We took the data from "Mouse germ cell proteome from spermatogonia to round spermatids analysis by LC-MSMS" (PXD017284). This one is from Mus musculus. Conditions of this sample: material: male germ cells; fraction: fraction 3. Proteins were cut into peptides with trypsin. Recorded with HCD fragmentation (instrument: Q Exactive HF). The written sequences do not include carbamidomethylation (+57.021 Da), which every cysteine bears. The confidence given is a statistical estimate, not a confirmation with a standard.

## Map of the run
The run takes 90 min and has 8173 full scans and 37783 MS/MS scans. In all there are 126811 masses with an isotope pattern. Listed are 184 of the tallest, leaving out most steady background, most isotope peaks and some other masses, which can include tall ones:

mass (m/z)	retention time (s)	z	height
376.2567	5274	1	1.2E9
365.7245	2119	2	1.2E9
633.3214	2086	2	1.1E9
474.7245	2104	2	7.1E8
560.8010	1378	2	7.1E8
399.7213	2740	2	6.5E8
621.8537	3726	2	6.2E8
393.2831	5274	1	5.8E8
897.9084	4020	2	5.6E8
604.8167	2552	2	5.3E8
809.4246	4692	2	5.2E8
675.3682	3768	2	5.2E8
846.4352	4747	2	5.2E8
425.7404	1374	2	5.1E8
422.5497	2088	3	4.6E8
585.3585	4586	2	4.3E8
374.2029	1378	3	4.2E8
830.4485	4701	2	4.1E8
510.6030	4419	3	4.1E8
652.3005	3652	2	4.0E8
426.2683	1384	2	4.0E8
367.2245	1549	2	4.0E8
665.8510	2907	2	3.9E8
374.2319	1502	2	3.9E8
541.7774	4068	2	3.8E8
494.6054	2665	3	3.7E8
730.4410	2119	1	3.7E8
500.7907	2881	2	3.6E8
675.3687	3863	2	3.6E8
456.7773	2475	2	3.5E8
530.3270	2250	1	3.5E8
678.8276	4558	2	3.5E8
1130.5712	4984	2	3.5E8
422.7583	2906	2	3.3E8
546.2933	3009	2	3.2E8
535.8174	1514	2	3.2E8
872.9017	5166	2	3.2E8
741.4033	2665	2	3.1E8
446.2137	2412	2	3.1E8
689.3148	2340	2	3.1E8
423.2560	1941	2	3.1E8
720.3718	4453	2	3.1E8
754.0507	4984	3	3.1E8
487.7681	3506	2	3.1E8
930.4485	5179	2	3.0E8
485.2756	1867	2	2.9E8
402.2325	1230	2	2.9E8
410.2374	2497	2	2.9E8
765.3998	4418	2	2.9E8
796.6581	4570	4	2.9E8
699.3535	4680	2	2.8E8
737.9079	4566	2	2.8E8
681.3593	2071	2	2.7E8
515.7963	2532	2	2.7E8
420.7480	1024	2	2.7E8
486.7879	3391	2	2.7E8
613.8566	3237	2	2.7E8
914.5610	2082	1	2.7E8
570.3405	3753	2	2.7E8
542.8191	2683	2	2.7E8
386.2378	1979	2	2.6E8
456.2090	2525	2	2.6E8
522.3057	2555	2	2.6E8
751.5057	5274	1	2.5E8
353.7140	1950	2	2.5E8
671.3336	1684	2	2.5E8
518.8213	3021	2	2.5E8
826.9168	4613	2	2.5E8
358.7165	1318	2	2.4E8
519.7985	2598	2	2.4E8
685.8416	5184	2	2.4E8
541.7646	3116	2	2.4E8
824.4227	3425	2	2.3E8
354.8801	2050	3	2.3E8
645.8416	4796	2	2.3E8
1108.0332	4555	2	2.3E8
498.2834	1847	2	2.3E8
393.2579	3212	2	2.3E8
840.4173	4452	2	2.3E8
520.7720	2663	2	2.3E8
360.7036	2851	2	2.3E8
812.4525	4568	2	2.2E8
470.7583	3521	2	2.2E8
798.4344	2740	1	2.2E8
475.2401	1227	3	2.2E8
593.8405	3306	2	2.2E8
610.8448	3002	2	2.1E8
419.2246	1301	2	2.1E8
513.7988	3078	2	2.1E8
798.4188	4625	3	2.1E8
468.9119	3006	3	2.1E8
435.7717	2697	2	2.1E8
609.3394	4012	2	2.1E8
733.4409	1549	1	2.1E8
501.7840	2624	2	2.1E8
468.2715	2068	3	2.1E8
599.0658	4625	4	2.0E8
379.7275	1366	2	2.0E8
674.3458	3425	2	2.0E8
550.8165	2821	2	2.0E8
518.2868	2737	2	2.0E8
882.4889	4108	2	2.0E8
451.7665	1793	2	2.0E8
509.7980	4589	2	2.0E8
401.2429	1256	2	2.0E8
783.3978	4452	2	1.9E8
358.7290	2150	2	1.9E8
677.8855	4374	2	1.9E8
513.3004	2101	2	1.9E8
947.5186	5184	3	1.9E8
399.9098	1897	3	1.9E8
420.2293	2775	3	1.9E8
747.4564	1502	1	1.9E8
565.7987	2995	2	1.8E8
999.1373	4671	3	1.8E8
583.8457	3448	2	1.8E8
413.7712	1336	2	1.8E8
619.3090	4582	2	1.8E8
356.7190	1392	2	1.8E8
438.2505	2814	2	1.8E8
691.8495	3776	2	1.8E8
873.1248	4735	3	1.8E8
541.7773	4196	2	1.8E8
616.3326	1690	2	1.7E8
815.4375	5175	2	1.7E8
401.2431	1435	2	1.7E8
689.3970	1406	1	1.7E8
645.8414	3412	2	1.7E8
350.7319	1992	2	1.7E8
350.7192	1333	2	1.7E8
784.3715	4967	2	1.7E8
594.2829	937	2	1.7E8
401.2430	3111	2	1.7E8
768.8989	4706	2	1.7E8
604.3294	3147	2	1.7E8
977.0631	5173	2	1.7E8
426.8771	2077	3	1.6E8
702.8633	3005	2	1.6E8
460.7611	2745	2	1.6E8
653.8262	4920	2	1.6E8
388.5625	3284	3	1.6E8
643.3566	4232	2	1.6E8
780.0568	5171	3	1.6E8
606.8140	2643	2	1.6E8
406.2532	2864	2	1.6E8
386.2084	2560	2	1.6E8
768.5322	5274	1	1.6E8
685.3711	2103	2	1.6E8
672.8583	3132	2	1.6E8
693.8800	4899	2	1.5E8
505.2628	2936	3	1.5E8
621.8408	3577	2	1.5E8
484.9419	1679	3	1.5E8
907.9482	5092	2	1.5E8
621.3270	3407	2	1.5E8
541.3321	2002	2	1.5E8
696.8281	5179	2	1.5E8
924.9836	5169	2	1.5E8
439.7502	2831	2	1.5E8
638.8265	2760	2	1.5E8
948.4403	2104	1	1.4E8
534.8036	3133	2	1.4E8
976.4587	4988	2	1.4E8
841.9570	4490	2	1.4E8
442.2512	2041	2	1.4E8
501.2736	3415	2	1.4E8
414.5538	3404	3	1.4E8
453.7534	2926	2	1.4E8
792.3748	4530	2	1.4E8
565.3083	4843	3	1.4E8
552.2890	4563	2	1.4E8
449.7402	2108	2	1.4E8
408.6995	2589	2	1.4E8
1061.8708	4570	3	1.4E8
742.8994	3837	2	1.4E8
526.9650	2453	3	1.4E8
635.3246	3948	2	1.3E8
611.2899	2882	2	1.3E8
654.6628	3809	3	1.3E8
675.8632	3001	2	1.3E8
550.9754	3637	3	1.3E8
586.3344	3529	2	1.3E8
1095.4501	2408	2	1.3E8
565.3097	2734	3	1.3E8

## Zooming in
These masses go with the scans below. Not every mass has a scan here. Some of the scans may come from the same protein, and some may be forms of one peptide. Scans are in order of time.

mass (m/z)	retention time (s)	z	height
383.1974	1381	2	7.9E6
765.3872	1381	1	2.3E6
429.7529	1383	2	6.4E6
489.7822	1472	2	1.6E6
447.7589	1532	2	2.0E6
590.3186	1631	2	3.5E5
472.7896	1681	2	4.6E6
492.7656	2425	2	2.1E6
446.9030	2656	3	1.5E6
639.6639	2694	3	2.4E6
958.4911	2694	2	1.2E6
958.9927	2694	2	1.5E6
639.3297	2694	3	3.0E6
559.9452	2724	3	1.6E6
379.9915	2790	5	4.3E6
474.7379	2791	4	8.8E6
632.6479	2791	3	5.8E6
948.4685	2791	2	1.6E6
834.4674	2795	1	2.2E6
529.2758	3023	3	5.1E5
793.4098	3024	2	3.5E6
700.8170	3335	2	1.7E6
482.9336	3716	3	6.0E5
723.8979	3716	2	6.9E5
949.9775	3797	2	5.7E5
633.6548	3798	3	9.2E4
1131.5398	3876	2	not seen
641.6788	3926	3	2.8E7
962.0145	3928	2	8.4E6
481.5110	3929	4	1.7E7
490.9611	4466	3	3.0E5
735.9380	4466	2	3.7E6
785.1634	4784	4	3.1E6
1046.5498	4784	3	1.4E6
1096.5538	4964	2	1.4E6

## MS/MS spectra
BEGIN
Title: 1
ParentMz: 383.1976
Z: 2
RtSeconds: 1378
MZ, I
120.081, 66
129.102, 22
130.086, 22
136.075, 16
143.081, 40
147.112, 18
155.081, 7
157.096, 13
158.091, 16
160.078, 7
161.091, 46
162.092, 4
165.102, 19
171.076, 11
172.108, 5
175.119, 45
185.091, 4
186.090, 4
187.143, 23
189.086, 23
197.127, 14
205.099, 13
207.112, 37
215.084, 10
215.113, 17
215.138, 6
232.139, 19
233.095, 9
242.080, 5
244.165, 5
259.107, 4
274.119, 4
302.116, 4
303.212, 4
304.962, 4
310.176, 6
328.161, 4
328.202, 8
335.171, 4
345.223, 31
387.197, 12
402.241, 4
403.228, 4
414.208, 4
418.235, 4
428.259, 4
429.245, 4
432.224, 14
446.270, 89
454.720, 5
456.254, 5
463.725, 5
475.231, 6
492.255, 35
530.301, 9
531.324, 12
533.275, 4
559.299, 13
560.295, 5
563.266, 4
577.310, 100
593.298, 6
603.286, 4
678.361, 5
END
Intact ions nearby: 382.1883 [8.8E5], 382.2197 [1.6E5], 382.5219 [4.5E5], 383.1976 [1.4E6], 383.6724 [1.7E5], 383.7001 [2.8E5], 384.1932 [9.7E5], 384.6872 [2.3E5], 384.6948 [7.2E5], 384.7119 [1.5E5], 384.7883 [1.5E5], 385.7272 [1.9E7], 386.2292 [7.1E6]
Annotated peaks:
  175.12 y1 +R
  232.14 y2 +G
  345.22 y3 +L
  446.27 y4 +T
  577.31 y5 +M
  678.36 y6 +T
  189.09 b2 +ST
  158.09 y1-NH3
  215.11 y2-NH3
  428.26 y4-H2O
  429.25 y4-NH3
  559.30 y5-H2O
  171.08 b2-H2O
  302.12 b3-H2O
  161.09 a2
  187.14 TL-CO internal
  197.13 TL-H2O internal
  205.10 TM-CO internal
  215.08 TM-H2O internal
  215.14 TL internal
  233.10 TM internal
Peptide matches:
#1 STMTLGR (0.99)

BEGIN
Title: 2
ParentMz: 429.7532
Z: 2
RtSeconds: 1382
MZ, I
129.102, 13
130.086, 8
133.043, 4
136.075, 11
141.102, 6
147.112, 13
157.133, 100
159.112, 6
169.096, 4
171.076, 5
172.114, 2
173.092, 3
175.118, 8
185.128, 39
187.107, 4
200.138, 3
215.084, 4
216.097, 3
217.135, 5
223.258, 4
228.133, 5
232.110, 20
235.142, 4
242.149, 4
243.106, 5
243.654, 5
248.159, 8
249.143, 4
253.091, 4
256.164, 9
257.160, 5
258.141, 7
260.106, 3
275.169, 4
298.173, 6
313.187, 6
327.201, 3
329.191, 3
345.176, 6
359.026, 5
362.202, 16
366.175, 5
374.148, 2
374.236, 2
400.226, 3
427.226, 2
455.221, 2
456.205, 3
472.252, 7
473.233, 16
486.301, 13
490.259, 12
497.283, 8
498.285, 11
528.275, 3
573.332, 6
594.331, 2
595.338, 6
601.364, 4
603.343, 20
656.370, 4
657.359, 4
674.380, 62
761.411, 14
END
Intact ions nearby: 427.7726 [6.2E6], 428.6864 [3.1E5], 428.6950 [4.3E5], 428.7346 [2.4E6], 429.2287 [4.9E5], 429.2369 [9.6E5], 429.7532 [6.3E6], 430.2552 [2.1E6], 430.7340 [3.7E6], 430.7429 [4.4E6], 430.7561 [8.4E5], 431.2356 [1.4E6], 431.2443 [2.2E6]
Annotated peaks:
  147.11 y1 +K
  248.16 y2 +T
  362.20 y3 +N
  490.26 y4 +Q
  603.34 y5 +L
  674.38 y6 +A
  185.13 b2 +AL
  256.16 b3 +A
  129.10 y1-H2O
  130.09 y1-NH3
  345.18 y3-NH3
  472.25 y4-H2O
  473.23 y4-NH3
  656.37 y6-H2O
  657.36 y6-NH3
  157.13 a2
  216.10 NT internal
  242.15 LQ internal
  243.11 QN internal
  313.19 ALQ internal
  427.23 ALQN internal
Peptide matches:
#1 ALALQNTK (0.99)
Further peaks fit a co-eluting peptide: YVPPAPGR (2+), giving y1 175.12, y3 329.19, y4 400.23, y5 497.28, b5 528.28, y6 594.33

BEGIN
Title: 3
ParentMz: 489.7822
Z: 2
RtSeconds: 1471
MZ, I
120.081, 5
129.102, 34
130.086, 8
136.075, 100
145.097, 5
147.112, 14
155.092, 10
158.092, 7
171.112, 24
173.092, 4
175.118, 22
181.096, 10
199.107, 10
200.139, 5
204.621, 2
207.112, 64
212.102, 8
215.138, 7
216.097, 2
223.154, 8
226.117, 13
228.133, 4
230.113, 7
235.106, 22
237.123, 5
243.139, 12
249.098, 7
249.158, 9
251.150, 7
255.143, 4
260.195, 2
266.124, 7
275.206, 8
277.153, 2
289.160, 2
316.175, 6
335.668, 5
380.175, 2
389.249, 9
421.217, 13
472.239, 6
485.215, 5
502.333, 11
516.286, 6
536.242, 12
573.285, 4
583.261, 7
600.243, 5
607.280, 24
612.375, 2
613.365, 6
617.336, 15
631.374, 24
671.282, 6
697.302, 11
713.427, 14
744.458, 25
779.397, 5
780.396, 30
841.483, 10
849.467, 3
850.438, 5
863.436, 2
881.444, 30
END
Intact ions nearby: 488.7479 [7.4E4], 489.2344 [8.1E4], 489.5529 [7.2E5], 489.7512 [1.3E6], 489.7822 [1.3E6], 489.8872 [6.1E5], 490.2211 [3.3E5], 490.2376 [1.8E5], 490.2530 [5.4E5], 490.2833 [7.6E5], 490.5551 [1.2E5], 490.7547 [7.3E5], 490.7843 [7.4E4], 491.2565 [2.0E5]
Annotated peaks:
  147.11 y1 +K
  275.21 y2 +K
  389.25 y3 +N
  502.33 y4 +I
  631.37 y5 +E
  744.46 y6 +I
  235.11 b2 +AY
  129.10 y1-H2O
  130.09 y1-NH3
  613.37 y5-H2O
  207.11 a2
  136.08 imm(Y)
Peptide matches:
#1 AYIEINKK (0.99)

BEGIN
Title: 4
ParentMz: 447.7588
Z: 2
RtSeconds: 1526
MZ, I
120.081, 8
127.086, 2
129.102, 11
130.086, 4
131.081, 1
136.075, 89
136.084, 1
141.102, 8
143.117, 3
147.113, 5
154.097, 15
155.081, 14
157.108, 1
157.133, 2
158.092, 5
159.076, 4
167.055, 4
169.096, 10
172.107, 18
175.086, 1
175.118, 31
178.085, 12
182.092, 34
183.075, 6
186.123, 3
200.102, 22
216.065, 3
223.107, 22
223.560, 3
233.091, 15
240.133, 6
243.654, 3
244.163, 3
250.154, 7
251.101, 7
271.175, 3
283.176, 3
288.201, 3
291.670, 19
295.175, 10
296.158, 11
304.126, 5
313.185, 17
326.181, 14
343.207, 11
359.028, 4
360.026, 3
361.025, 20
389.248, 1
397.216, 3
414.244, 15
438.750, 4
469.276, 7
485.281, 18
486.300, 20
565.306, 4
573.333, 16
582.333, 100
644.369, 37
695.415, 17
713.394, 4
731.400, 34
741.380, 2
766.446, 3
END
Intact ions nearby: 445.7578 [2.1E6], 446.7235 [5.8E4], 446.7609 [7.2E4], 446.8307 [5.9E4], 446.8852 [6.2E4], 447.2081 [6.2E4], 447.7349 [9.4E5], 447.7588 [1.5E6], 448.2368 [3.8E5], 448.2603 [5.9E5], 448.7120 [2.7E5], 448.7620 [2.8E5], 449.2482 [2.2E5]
Annotated peaks:
  175.12 y1 +R
  343.21 y3 +PA
  414.24 y4 +A
  485.28 y5 +A
  582.33 y6 +P
  291.67 y6^2
  695.42 y7 +L
  766.45 y8 +A
  200.10 b2 +QA
  313.19 b3 +L
  157.11 y1-H2O
  158.09 y1-NH3
  326.18 y3-NH3
  397.22 y4-NH3
  565.31 y6-NH3
  182.09 b2-H2O
  183.08 b2-NH3
  295.18 b3-H2O
  296.16 b3-NH3
  172.11 a2
  438.75 precursor-H2O^2
  141.10 PA-CO internal
  169.10 PA internal
  240.13 PAA internal
Peptide matches:
#1 QALPAAPAR (0.99)
Further peaks fit a co-eluting peptide: YSASPTLR (2+), giving b2 251.10, y2 288.20, y3 389.25, y4 486.30, y5 573.33, y6 644.37, y7 731.40

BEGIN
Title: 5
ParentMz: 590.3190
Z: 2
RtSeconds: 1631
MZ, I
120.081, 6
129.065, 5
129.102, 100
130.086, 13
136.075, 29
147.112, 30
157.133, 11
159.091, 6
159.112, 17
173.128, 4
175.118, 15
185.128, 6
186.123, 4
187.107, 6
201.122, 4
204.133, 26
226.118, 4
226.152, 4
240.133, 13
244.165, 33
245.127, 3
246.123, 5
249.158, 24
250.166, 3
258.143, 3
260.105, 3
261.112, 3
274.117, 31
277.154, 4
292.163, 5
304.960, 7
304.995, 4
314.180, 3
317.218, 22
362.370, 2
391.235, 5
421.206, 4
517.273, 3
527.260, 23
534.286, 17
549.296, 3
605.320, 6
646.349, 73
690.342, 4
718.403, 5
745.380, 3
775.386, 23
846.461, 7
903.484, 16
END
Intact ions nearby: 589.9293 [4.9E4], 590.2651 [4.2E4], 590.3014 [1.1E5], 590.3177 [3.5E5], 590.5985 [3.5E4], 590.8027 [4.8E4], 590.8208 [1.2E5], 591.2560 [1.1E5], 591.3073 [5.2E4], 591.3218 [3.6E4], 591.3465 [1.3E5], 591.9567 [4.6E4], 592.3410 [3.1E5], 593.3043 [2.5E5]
Annotated peaks:
  175.12 y1 +R
  549.30 y5
  646.35 y6 +P
  775.39 y7 +E
  903.48 y8 +K
  277.15 b2 +LY
  534.29 b4 +KE
  249.16 a2
  421.21 YKE internal
  136.08 imm(Y)
Peptide matches:
#1 LYKEPSISSR (0.98)

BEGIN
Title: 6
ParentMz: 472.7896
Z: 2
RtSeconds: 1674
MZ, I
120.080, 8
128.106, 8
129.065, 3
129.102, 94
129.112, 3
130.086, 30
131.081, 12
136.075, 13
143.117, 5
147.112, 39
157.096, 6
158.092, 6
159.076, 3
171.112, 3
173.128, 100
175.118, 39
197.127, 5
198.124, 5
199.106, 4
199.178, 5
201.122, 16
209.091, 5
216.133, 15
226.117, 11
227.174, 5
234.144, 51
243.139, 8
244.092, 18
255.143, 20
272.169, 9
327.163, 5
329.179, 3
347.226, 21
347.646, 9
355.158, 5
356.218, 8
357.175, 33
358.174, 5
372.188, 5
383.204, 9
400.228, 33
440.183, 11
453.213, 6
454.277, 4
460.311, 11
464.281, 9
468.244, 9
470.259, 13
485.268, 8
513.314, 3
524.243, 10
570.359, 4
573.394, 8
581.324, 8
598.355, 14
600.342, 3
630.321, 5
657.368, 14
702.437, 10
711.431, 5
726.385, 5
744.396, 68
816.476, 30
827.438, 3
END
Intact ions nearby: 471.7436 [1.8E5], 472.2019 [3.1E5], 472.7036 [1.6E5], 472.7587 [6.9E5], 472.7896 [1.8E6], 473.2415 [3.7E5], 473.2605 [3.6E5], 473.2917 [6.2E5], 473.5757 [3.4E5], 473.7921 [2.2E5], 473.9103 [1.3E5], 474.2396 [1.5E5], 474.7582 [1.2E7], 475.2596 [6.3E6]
Annotated peaks:
  147.11 y1 +K
  234.14 y2 +S
  347.23 y3 +L
  460.31 y4 +L
  573.39 y5 +L
  702.44 y6 +E
  816.48 y7 +N
  372.19 b3 +KNE
  485.27 b4 +L
  243.14 b4^2
  598.36 b5 +L
  711.43 b6 +L
  356.22 b6^2
  129.10 y1-H2O
  130.09 y1-NH3
  216.13 y2-H2O
  400.23 y7-NH3^2
  226.12 b2-NH3
  355.16 b3-NH3
  468.24 b4-NH3
  581.32 b5-NH3
  570.36 a5
  464.28 precursor-NH3^2
  357.18 NEL internal
  470.26 NELL internal
Peptide matches:
#1 KNELLLSK (0.99)

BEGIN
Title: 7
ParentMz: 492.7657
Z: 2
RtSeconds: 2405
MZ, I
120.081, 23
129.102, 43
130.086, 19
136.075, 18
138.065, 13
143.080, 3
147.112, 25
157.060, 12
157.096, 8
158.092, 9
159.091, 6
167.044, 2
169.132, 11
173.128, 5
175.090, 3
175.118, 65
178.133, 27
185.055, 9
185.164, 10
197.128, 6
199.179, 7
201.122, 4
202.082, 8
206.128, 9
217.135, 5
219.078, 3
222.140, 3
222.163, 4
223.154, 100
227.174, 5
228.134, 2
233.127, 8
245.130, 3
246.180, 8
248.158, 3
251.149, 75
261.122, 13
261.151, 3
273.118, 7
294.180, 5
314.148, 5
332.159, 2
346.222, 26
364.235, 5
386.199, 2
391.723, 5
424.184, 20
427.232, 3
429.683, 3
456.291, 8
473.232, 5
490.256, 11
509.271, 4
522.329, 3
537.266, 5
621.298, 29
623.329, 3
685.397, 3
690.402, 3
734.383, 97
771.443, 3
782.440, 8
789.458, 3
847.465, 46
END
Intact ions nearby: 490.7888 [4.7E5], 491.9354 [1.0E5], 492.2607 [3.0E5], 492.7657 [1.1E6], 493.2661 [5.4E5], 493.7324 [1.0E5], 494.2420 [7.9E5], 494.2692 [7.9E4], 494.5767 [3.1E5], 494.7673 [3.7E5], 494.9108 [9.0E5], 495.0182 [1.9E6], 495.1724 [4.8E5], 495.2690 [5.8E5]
Annotated peaks:
  175.12 y1 +R
  490.26 y4 +SID
  621.30 y5 +M
  734.38 y6 +L
  847.47 y7 +L
  251.15 b2 +HL
  364.24 b3 +L
  158.09 y1-NH3
  273.12 y2-NH3
  386.20 y3-NH3
  473.23 y4-NH3
  346.22 b3-H2O
  223.15 a2
  173.13 SI-CO internal
  199.18 LL-CO internal
  201.12 SI internal
  217.14 LM-CO internal
  219.08 MS internal
  227.17 LL internal
  245.13 LM internal
  332.16 LMS internal
Peptide matches:
#1 HLLMSIDR (0.99)

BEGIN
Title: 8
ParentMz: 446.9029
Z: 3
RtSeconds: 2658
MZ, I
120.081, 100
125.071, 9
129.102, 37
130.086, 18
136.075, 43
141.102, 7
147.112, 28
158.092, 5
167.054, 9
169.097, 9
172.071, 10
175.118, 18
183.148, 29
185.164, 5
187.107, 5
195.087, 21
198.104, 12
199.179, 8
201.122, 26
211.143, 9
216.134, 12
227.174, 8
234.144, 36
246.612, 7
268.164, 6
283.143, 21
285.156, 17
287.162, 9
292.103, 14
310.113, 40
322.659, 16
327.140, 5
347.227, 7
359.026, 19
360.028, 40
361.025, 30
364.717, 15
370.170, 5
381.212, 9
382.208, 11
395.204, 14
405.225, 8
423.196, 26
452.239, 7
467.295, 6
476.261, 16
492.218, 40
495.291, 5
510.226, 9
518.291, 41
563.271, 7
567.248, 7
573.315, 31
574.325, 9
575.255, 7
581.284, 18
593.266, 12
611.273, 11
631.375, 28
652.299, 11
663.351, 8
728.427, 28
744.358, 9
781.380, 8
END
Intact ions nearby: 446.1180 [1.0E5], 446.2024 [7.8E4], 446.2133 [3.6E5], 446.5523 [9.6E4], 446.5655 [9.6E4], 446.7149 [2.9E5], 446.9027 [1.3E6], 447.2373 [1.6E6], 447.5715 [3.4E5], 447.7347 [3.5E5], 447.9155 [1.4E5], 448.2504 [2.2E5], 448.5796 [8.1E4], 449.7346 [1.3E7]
Annotated peaks:
  147.11 y1 +K
  234.14 y2 +S
  347.23 y3 +L
  518.29 y5 +GN
  631.38 y6 +L
  728.43 y7 +P
  364.72 y7^2
  382.21 y11^3
  195.09 b2 +HG
  310.11 b3 +D
  423.20 b4 +I
  510.23 b5 +S
  611.27 b6 +T
  129.10 y1-H2O
  130.09 y1-NH3
  216.13 y2-H2O
  292.10 b3-H2O
  492.22 b5-H2O
  246.61 b5-H2O^2
  593.27 b6-H2O
  395.20 a4
  268.16 PLG internal
  285.16 LGN internal
  495.29 PLGNL internal
Peptide matches:
#1 HGDISTPLGNLSK (0.99)
Further peaks fit a co-eluting peptide: AEHGSVALPAVMR (3+), giving y1 175.12, y3 405.23, y4 476.26, y5 573.32, b7 652.30

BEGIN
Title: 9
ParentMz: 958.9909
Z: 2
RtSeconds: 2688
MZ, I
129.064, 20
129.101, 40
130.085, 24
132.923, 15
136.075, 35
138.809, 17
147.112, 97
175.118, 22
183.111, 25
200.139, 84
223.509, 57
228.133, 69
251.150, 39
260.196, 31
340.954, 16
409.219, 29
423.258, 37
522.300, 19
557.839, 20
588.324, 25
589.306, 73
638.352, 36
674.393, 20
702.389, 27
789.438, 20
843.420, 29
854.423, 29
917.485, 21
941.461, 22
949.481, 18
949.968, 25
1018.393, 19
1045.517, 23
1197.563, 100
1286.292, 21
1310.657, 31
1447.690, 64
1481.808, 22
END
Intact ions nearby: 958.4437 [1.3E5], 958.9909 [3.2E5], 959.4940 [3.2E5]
Annotated peaks:
  147.11 y1 +K
  260.20 y2 +L
  423.26 y3 +Y
  638.35 y5 +SQ
  854.42 y7 +SE
  1197.56 y10 +SQQ
  1310.66 y11 +L
  228.13 b2 +QV
  129.10 y1-H2O
  130.09 y1-NH3
  588.32 b5-H2O
  589.31 b5-NH3
  702.39 b6-NH3
  917.49 b8-NH3
  200.14 a2
  949.48 precursor-H2O^2
  251.15 HL internal
  136.08 imm(Y)
Peptide matches:
#1 QVLQHLSQQSESQYLK via the M+1 peak (0.99)

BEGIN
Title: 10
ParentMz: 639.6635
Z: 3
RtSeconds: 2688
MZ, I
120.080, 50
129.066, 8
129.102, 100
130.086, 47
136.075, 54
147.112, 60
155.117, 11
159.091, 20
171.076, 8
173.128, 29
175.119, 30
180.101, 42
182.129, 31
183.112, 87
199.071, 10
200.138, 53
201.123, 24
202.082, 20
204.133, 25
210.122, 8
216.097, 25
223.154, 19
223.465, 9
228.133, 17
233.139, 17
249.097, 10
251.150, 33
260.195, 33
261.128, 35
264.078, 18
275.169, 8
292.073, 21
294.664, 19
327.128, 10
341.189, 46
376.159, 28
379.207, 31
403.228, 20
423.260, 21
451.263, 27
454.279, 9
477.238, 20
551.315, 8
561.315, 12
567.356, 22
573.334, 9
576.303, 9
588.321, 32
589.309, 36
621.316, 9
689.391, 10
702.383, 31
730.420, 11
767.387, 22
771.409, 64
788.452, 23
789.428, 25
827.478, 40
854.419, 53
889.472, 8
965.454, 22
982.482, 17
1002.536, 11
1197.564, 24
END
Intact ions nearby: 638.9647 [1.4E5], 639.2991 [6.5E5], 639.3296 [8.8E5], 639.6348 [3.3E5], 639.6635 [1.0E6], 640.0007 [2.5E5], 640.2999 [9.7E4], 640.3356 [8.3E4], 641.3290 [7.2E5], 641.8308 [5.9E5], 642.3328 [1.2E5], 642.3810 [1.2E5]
Annotated peaks:
  147.11 y1 +K
  260.20 y2 +L
  423.26 y3 +Y
  551.32 y4 +Q
  767.39 y6 +ES
  854.42 y7 +S
  982.48 y8 +Q
  1197.56 y10 +SQ
  228.13 b2 +QV
  129.10 y1-H2O
  130.09 y1-NH3
  621.32 y5-NH3
  965.45 y8-NH3
  210.12 b2-H2O
  451.26 b4-H2O
  588.32 b5-H2O
  589.31 b5-NH3
  294.66 b5-H2O^2
  702.38 b6-NH3
  789.43 b7-NH3
  200.14 a2
  379.21 LQH internal
  136.08 imm(Y)
Peptide matches:
#1 QVLQHLSQQSESQYLK via the M+1 peak (0.99)

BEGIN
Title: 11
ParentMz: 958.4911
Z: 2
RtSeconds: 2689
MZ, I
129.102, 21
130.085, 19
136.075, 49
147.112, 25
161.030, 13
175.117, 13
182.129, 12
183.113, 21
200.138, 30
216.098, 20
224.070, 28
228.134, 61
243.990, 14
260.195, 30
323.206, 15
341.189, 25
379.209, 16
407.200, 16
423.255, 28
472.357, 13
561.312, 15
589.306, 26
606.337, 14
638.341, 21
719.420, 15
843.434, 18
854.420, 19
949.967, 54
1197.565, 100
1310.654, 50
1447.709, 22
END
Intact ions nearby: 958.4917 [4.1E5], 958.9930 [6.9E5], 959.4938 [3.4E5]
Annotated peaks:
  147.11 y1 +K
  260.20 y2 +L
  423.26 y3 +Y
  638.34 y5 +SQ
  854.42 y7 +SE
  1197.57 y10 +SQQ
  1310.65 y11 +L
  1447.71 y12 +H
  228.13 b2 +QV
  606.34 b5 +LQH
  719.42 b6 +L
  129.10 y1-H2O
  130.09 y1-NH3
  323.21 b3-H2O
  589.31 b5-NH3
  200.14 a2
  949.97 precursor-NH3^2
  216.10 SQ internal
  379.21 LQH internal
  136.08 imm(Y)
Peptide matches:
#1 QVLQHLSQQSESQYLK (0.99)

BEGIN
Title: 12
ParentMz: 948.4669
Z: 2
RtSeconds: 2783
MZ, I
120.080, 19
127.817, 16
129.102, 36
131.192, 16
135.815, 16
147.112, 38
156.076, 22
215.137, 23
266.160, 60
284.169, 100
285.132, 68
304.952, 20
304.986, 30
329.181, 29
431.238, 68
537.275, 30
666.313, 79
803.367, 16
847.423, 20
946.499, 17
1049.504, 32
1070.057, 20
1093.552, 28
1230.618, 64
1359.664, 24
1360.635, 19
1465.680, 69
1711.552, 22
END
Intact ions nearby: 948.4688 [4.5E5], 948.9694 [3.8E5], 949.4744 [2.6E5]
Annotated peaks:
  147.11 y1 +K
  284.17 y2 +H
  431.24 y3 +F
  847.42 y7
  946.50 y8 +V
  1093.55 y9 +F
  1230.62 y10 +H
  1359.66 y11 +E
  215.14 b2 +TL
  329.18 b3 +N
  537.28 b5 +AH
  666.31 b6 +E
  803.37 b7 +H
  1049.50 b9 +FV
  1465.68 b13
  129.10 y1-H2O
  266.16 y2-H2O
  285.13 HF internal
  120.08 imm(F)
Peptide matches:
#1 TLNAHEHFVTSLDFHK (0.99)

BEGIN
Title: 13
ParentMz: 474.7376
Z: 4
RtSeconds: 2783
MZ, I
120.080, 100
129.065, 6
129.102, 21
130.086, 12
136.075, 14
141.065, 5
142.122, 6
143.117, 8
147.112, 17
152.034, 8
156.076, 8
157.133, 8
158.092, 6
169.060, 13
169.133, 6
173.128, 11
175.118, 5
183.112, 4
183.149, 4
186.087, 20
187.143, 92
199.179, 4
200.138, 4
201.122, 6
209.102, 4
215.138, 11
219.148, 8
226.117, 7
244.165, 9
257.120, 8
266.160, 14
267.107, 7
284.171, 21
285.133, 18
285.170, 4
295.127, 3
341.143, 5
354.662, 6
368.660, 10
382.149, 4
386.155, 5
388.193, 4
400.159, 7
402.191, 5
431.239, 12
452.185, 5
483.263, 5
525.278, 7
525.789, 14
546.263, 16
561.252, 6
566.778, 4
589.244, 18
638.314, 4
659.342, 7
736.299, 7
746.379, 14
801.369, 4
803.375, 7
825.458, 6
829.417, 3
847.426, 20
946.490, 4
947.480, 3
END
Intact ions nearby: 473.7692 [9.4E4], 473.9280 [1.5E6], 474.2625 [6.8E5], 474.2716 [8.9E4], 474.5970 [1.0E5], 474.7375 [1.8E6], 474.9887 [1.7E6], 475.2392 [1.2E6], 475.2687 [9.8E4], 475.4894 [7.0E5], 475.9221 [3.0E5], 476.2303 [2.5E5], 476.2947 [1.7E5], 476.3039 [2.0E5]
The same neutral mass as scan 12, in a different charge state and at about the same time. Recurring here: scan 12's b2, b7, y1, y2, y3, y7 and y8.
Annotated peaks:
  147.11 y1 +K
  284.17 y2 +H
  431.24 y3 +F
  546.26 y4 +D
  659.34 y5 +L
  746.38 y6 +S
  847.43 y7 +T
  946.49 y8 +V
  215.14 b2 +TL
  803.38 b7
  402.19 b7^2
  129.10 y1-H2O
  130.09 y1-NH3
  266.16 y2-H2O
  829.42 y7-H2O
  566.78 b10-H2O^2
  187.14 a2
  158.09 NA-CO internal
  173.13 VT-CO internal
  183.11 VT-H2O internal
  186.09 NA internal
  201.12 VT internal
  209.10 AH internal
  267.11 HE internal
  285.13 HF internal
  400.16 DFH internal
  452.19 NAHE internal
  120.08 imm(F)
Peptide matches:
#1 TLNAHEHFVTSLDFHK (0.99)

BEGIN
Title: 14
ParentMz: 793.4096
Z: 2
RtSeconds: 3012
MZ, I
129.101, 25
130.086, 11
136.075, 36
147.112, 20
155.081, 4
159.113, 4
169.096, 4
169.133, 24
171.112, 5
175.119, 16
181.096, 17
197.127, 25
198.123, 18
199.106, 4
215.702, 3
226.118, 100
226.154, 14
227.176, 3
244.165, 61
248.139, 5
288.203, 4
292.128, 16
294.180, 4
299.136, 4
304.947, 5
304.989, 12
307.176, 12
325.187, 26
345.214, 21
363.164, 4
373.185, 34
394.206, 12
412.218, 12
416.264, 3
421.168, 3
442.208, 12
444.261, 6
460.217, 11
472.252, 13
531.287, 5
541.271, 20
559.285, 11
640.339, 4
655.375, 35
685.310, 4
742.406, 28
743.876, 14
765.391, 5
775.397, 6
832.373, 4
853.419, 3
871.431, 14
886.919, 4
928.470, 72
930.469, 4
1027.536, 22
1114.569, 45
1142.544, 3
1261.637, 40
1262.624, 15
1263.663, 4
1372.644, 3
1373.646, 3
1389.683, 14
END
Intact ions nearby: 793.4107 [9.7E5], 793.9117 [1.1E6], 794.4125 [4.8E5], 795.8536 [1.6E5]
Annotated peaks:
  147.11 y1 +K
  244.17 y2 +P
  345.21 y3 +T
  655.38 y7
  742.41 y8 +S
  928.47 y10 +GE
  1027.54 y11 +V
  1114.57 y12 +S
  1261.64 y13 +F
  1389.68 y14 +Q
  743.88 y15^2 +P
  197.13 b2 +VP
  325.19 b3 +Q
  472.25 b4 +F
  559.29 b5 +S
  1142.54 b12
  129.10 y1-H2O
  130.09 y1-NH3
  226.15 y2-H2O
  307.18 b3-H2O
  541.27 b5-H2O
  640.34 b6-H2O
  169.13 a2
  444.26 a4
  531.29 a5
  155.08 PG internal
  171.11 TP-CO internal
  181.10 TP-H2O internal
  198.12 PQ-CO internal
  199.11 TP internal
  226.12 PQ internal
  299.14 SPGG internal
  363.16 QFS internal
  373.19 PQF internal
  412.22 PGGVT internal
  460.22 PQFS internal
Peptide matches:
#1 VPQFSVGESPGGVTPK (0.99)

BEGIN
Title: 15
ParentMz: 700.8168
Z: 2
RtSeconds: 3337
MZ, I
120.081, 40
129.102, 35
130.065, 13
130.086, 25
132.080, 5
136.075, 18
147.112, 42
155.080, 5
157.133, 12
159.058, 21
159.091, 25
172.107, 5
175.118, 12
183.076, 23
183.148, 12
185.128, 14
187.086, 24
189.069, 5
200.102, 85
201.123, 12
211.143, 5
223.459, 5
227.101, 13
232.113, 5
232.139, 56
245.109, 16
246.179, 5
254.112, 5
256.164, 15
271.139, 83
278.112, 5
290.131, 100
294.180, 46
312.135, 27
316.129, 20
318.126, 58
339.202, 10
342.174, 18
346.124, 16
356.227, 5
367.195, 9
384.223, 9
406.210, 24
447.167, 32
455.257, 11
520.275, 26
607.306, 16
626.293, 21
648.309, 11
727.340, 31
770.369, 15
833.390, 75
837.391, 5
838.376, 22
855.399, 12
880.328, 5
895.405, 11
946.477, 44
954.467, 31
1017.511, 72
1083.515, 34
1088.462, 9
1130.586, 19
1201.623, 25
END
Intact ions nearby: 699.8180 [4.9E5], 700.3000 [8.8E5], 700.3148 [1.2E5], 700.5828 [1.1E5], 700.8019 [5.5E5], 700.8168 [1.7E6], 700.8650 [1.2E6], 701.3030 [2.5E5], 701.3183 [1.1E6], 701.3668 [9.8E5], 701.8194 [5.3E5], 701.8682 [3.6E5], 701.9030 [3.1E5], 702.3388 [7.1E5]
Annotated peaks:
  147.11 y1 +K
  246.18 y2 +V
  406.21 y3 +C
  626.29 y5 +GY
  727.34 y6 +T
  855.40 y7 +Q
  954.47 y8 +V
  1083.52 y9 +E
  318.13 b2 +MW
  447.17 b3 +E
  129.10 y1-H2O
  130.09 y1-NH3
  837.39 y7-H2O
  838.38 y7-NH3
  290.13 a2
  136.08 imm(Y)
  159.09 imm(W)
Peptide matches:
#1 MWEVQTGYCVK (0.99)
Further peaks fit a co-eluting peptide: AQAIAIGQAMVDGR (2+), giving y1 175.12, b2 200.10, y2 232.14, b3 271.14, b4 384.22, b5 455.26, y6 648.31, y8 833.39, y9 946.48, y10 1017.51, y11 1130.59, y12 1201.62

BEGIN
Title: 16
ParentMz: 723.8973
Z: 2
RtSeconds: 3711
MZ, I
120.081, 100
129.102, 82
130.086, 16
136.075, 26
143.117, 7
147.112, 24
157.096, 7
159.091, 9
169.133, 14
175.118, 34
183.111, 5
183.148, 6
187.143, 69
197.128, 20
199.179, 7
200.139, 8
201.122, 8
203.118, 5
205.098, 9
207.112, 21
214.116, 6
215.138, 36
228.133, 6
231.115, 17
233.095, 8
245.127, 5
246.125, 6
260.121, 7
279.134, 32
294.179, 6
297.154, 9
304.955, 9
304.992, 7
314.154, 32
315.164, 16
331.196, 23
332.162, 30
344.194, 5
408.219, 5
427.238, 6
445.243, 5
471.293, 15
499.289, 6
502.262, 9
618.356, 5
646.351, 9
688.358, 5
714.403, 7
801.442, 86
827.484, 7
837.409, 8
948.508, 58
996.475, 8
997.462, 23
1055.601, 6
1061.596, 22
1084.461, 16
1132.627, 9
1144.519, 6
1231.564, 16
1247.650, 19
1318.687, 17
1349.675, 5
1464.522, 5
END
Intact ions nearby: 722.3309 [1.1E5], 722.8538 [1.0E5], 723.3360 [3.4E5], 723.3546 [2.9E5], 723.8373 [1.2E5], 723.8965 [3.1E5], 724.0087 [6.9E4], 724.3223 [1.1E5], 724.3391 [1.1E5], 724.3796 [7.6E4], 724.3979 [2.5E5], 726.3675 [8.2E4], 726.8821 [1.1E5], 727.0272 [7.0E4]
Annotated peaks:
  175.12 y1 +R
  801.44 y7
  948.51 y8 +F
  1061.60 y9 +L
  1132.63 y10 +A
  1247.65 y11 +D
  1318.69 y12 +A
  200.14 b2 +KA
  315.16 b3 +D
  499.29 b5 +AL
  646.35 b6 +F
  245.13 y2-NH3
  183.11 b2-NH3
  297.15 b3-H2O
  618.36 a6
  120.08 imm(F)
Peptide matches:
#1 KADALFPETVLSR (0.99)

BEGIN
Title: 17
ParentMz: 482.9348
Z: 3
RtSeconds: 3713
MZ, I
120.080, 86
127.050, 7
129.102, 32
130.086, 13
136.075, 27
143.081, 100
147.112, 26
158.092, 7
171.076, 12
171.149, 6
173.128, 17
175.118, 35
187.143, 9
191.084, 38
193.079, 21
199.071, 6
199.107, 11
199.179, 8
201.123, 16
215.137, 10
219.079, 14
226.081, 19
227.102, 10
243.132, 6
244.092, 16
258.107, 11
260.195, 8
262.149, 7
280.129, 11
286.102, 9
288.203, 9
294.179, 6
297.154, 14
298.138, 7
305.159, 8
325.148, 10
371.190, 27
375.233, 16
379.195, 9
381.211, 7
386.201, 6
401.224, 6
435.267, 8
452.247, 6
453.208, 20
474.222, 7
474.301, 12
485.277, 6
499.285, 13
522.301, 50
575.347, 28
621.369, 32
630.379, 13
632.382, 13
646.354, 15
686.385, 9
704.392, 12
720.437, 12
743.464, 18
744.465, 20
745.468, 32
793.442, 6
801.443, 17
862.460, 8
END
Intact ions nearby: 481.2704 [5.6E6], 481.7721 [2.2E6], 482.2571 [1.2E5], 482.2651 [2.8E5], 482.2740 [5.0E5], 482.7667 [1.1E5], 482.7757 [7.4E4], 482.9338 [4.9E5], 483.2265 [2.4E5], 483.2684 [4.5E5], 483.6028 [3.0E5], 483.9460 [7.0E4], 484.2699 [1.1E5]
Same neutral mass as scan 16, in a different charge state and at about the same time. The peaks in common include scan 16's b5, b6, y1 and y7.
Annotated peaks:
  175.12 y1 +R
  262.15 y2 +S
  375.23 y3 +L
  474.30 y4 +V
  575.35 y5 +T
  704.39 y6 +E
  801.44 y7 +P
  401.22 y7^2
  386.20 b4
  499.29 b5 +L
  646.35 b6 +F
  158.09 y1-NH3
  686.39 y6-H2O
  522.30 y9-H2O^2
  297.15 b3-H2O
  298.14 b3-NH3
  258.11 ADA internal
  371.19 ADAL internal
  120.08 imm(F)
Peptide matches:
#1 KADALFPETVLSR (0.99)

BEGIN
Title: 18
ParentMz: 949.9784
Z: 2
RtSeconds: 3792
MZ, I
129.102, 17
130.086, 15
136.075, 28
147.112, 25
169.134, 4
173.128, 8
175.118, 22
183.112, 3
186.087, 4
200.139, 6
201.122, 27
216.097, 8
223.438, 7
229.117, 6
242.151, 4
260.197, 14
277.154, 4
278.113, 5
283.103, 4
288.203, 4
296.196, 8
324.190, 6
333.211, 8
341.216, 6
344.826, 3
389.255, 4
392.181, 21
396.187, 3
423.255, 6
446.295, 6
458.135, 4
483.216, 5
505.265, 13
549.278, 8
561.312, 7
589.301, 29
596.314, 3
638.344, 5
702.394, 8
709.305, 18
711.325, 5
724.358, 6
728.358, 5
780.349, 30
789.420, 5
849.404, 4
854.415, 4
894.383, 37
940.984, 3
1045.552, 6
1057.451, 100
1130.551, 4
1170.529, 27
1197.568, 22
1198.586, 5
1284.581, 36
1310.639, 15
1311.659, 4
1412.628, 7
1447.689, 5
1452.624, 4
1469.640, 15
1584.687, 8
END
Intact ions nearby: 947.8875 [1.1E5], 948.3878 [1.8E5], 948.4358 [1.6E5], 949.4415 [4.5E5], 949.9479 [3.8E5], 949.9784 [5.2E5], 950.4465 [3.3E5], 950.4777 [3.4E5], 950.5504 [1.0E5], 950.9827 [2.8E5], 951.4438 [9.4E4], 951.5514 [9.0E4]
Compared with scan 11, the neutral mass is about 17.03 Da lighter. The peaks in common include scan 11's y1, y2, y3, y5, y7, y10, y11 and y12. Moved by the same mass: that scan's b5 to 589.30, b6 to 702.39.
Annotated peaks:
  147.11 y1 +K
  260.20 y2 +L
  423.26 y3 +Y
  638.34 y5 +SQ
  854.42 y7 +SE
  1197.57 y10 +SQQ
  1310.64 y11 +L
  1447.69 y12 +H
  724.36 y12^2
  324.19 b3 +(pyro)-QVL
  589.30 b5 +QH
  702.39 b6 +L
  789.42 b7 +S
  1045.55 b9 +QQ
  129.10 y1-H2O
  130.09 y1-NH3
  183.11 a2
  296.20 a3
  561.31 a5
  940.98 precursor-H2O^2
  341.22 VLQ internal
  136.08 imm(Y)
Peptide matches:
#1 (pyro)-QVLQHLSQQSESQYLK (0.99)
Further peaks fit a co-eluting peptide: LSLDGQNIYNACCTLR (2+), giving y1 175.12, b2 201.12, y2 288.20, y4 549.28, y5 709.31, y6 780.35, y7 894.38, y8 1057.45, y9 1170.53, y10 1284.58, y11 1412.63, y13 1584.69

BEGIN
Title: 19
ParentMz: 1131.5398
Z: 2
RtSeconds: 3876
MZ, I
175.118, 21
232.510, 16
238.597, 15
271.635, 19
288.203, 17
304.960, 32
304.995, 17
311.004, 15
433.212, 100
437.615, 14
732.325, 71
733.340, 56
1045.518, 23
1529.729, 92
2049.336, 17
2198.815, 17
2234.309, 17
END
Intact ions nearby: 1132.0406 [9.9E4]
Annotated peaks:
  175.12 y1 +R
  433.21 y4 +GSN
  732.33 y7 +PSD
  1045.52 y10 +LSL
  1529.73 y14
  733.34 b7
Peptide matches:
#1 KGPSSEFPQMQLSLPSDGSNR (0.90)

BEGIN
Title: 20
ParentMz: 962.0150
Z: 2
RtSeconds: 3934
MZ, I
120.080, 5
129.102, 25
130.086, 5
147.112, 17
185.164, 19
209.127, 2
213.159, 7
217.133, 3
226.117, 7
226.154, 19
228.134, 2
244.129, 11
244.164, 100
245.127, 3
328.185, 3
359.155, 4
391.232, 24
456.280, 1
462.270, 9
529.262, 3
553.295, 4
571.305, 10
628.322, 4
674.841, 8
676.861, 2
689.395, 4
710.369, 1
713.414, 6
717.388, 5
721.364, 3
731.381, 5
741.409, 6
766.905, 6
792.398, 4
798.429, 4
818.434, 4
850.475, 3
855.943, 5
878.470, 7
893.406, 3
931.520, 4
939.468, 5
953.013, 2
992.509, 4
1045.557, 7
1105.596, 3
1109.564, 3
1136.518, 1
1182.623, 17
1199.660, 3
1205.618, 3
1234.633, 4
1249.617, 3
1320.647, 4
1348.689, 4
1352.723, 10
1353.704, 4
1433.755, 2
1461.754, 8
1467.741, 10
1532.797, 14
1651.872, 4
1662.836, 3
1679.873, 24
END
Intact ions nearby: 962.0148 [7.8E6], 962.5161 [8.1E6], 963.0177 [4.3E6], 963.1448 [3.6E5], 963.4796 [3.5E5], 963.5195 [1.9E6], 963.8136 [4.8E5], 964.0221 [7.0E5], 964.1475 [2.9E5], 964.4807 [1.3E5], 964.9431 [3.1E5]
Annotated peaks:
  147.11 y1 +K
  244.16 y2 +P
  391.23 y3 +F
  462.27 y4 +A
  689.40 y6 +NI
  818.43 y7 +E
  931.52 y8 +L
  1045.56 y9 +N
  1182.62 y10 +H
  1352.72 y12 +GI
  676.86 y12^2
  1467.74 y13 +D
  798.43 y14^2 +K
  855.94 y15^2 +D
  213.16 b2 +VI
  328.19 b3 +D
  456.28 b4 +K
  571.31 b5 +D
  628.32 b6 +G
  741.41 b7 +I
  878.47 b8 +H
  992.51 b9 +N
  1105.60 b10 +L
  553.30 b10^2
  1234.63 b11 +E
  1348.69 b12 +N
  674.84 b12^2
  1461.75 b13 +I
  731.38 b13^2
  1532.80 b14 +A
  766.91 b14^2
  1679.87 b15 +F
  129.10 y1-H2O
  130.09 y1-NH3
  226.15 y2-H2O
  1662.84 b15-NH3
  185.16 a2
  713.41 a7
  850.48 a8
  1651.87 a15
  953.01 precursor-H2O^2
  217.13 FP-CO internal
  228.13 NL internal
  244.13 DK internal
  245.13 FP internal
  359.16 DKD internal
  120.08 imm(F)
Peptide matches:
#1 VIDKDGIHNLENIAFPK (0.99)

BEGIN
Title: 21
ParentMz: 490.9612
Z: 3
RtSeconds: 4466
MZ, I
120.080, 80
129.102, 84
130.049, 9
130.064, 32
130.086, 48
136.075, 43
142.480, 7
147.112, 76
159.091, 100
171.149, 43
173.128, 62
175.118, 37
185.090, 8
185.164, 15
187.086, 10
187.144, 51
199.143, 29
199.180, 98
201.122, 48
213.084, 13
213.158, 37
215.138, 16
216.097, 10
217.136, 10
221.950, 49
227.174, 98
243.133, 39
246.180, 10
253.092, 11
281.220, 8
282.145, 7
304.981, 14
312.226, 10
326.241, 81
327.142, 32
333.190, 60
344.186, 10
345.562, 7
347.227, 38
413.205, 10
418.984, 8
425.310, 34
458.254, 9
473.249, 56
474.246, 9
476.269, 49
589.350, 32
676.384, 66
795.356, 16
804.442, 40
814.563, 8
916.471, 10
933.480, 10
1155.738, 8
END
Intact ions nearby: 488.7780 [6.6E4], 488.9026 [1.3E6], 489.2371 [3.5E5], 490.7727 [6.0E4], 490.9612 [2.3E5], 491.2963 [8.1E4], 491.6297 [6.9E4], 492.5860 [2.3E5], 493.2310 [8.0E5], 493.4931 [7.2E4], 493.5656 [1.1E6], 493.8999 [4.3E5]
Annotated peaks:
  147.11 y1 +K
  246.18 y2 +V
  347.23 y3 +T
  476.27 y4 +E
  589.35 y5 +L
  676.38 y6 +S
  804.44 y8 +GA
  933.48 y9 +E
  227.17 b2 +LI
  326.24 b3 +V
  425.31 b4 +V
  129.10 y1-H2O
  130.09 y1-NH3
  458.25 y4-H2O
  199.18 a2
  216.10 GAS internal
  312.23 IVV internal
Peptide matches:
#1 LIVVLEGASLETVK (0.99)

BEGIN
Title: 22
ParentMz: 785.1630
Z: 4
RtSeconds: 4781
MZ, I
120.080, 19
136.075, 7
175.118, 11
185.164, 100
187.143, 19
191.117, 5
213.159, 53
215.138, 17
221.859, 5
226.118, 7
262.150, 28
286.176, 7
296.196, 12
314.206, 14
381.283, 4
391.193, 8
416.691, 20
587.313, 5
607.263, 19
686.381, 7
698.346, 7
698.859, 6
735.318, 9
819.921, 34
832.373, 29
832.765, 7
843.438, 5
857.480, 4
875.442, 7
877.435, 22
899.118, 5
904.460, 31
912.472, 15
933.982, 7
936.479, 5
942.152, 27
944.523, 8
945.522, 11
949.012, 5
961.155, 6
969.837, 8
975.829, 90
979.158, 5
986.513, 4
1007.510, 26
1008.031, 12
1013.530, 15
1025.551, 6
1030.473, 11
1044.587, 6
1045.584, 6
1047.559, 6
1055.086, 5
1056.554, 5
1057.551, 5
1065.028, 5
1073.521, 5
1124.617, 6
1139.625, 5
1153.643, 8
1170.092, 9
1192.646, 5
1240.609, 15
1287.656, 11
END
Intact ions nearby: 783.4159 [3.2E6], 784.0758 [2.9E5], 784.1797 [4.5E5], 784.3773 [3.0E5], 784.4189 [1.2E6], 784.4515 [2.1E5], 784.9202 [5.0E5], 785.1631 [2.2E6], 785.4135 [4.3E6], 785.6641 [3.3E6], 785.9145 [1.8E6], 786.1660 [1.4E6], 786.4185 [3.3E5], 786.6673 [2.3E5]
Annotated peaks:
  175.12 y1 +R
  262.15 y2 +S
  391.19 y3 +E
  607.26 y5 +SE
  735.32 y6 +Q
  832.37 y7 +P
  416.69 y7^2
  1030.47 y9 +PT
  1240.61 y11 +PL
  698.86 y12^2 +R
  819.92 y14^2 +LE
  877.44 y15^2 +D
  933.98 y16^2 +L
  1007.51 y17^2 +F
  1065.03 y18^2 +D
  1170.09 y20^2 +PL
  875.44 y22^3 +ER
  904.46 y23^3 +S
  942.15 y24^3 +L
  975.83 y25^3 +T
  1013.53 y26^3 +L
  213.16 b2 +VL
  314.21 b3 +T
  1124.62 b10
  1153.64 b20^2
  296.20 b3-H2O
  1045.58 b18-H2O^2
  185.16 a2
  187.14 LT-CO internal
  215.14 LT internal
  226.12 PQ internal
  120.08 imm(F)
Peptide matches:
#1 VLTLSERPLDFLDLERPLPTPQSEESR (0.99)

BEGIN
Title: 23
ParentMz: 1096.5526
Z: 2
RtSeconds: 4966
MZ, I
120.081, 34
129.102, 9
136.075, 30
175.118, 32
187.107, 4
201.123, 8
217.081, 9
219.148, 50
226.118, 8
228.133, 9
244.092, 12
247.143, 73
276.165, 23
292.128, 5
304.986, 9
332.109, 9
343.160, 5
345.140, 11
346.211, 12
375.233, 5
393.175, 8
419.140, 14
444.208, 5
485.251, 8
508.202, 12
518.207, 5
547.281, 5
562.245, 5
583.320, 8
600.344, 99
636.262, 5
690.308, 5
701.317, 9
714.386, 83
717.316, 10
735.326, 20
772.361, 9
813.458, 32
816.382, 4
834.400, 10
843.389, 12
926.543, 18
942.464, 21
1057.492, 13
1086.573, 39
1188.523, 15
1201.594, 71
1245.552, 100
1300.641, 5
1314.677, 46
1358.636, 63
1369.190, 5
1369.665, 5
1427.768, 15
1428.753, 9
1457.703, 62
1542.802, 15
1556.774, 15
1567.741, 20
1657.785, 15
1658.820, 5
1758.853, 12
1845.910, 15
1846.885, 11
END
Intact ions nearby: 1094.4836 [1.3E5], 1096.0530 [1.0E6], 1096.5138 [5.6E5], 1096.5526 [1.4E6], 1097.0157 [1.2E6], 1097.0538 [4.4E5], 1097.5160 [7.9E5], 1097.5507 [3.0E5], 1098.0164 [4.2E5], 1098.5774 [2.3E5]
Annotated peaks:
  175.12 y1 +R
  276.17 y2 +T
  375.23 y3 +V
  600.34 y5 +PQ
  714.39 y6 +N
  813.46 y7 +V
  926.54 y8 +L
  1086.57 y9 +C
  1201.59 y10 +D
  1314.68 y11 +L
  1427.77 y12 +L
  1542.80 y13 +D
  1758.85 y15 +TD
  1845.91 y16 +S
  247.14 b2 +VF
  346.21 b3 +V
  583.32 y5-NH3
  219.15 a2
  187.11 VS internal
  201.12 VT internal
  217.08 TD internal
  226.12 PQ internal
  228.13 QV internal
  332.11 TDD internal
  419.14 STDD internal
  120.08 imm(F)
Peptide matches:
#1 VFVSTDDLLDCLVNPQVTR via the M+1 peak (0.99)

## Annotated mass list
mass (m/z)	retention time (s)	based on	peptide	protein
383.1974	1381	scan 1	STMTLGR	Erc1
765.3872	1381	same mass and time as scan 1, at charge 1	STMTLGR	Erc1
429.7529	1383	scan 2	ALALQNTK	Znf638
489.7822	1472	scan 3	AYIEINKK	Znf638
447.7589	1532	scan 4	QALPAAPAR	Gtse1
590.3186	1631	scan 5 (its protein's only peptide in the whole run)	LYKEPSISSR	TCAIM (rests on one peptide)
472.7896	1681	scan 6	KNELLLSK	Ccdc93
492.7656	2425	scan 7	HLLMSIDR	Mrps15
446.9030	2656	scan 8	HGDISTPLGNLSK	Dna2
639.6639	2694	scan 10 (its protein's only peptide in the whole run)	QVLQHLSQQSESQYLK via the M+1 peak	Hace1 (rests on one peptide)
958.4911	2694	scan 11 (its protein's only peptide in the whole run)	QVLQHLSQQSESQYLK	Hace1 (rests on one peptide)
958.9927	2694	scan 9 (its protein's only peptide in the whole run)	QVLQHLSQQSESQYLK via the M+1 peak	Hace1 (rests on one peptide)
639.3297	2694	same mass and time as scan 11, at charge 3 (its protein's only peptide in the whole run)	QVLQHLSQQSESQYLK	Hace1 (rests on one peptide)
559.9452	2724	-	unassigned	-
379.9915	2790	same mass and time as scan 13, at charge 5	TLNAHEHFVTSLDFHK	Pafah1b1
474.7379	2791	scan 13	TLNAHEHFVTSLDFHK	Pafah1b1
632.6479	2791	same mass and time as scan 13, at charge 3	TLNAHEHFVTSLDFHK	Pafah1b1
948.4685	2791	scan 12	TLNAHEHFVTSLDFHK	Pafah1b1
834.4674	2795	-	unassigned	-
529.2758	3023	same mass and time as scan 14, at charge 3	VPQFSVGESPGGVTPK	Gtse1
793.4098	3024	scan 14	VPQFSVGESPGGVTPK	Gtse1
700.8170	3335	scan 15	MWEVQTGYCVK	Pafah1b1
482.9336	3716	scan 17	KADALFPETVLSR	Dna2
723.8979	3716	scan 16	KADALFPETVLSR	Dna2
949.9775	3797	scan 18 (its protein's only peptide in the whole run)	(pyro)-QVLQHLSQQSESQYLK	Hace1 (rests on one peptide)
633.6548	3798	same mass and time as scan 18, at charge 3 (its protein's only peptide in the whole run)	(pyro)-QVLQHLSQQSESQYLK	Hace1 (rests on one peptide)
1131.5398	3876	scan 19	KGPSSEFPQMQLSLPSDGSNR	Dna2
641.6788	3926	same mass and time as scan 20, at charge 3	VIDKDGIHNLENIAFPK	Psmb2
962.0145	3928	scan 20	VIDKDGIHNLENIAFPK	Psmb2
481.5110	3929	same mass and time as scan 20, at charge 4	VIDKDGIHNLENIAFPK	Psmb2
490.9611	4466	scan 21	LIVVLEGASLETVK	Emg1
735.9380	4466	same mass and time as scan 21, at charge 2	LIVVLEGASLETVK	Emg1
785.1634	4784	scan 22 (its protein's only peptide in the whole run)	VLTLSERPLDFLDLERPLPTPQSEESR	Mff (rests on one peptide)
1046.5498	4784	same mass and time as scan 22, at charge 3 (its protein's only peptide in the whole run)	VLTLSERPLDFLDLERPLPTPQSEESR	Mff (rests on one peptide)
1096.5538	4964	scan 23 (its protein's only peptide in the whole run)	VFVSTDDLLDCLVNPQVTR via the M+1 peak	Hspbap1 (rests on one peptide)

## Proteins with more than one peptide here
- Scans 2 and 3: 2 peptides of Zinc finger protein 638 (Znf638, Q61464). These scans cover residues 941-948 and 1506-1513 of its 1960 residues.
- Scans 4 and 14: 2 peptides of G2 and S phase-expressed protein 1 (Gtse1, Q8R080). These scans cover residues 365-373 and 452-467 of its 741 residues.
- Scans 8, 16, 17 and 19: 3 peptides of DNA replication ATP-dependent helicase/nuclease DNA2 (Dna2, Q6ZQJ5). These scans cover residues 30-42, 228-248 and 569-581 of its 1062 residues.
- Scans 12, 13 and 15: 2 peptides of Platelet-activating factor acetylhydrolase IB subunit beta (Pafah1b1, P63005). These scans cover residues 218-228 and 375-390 of its 410 residues.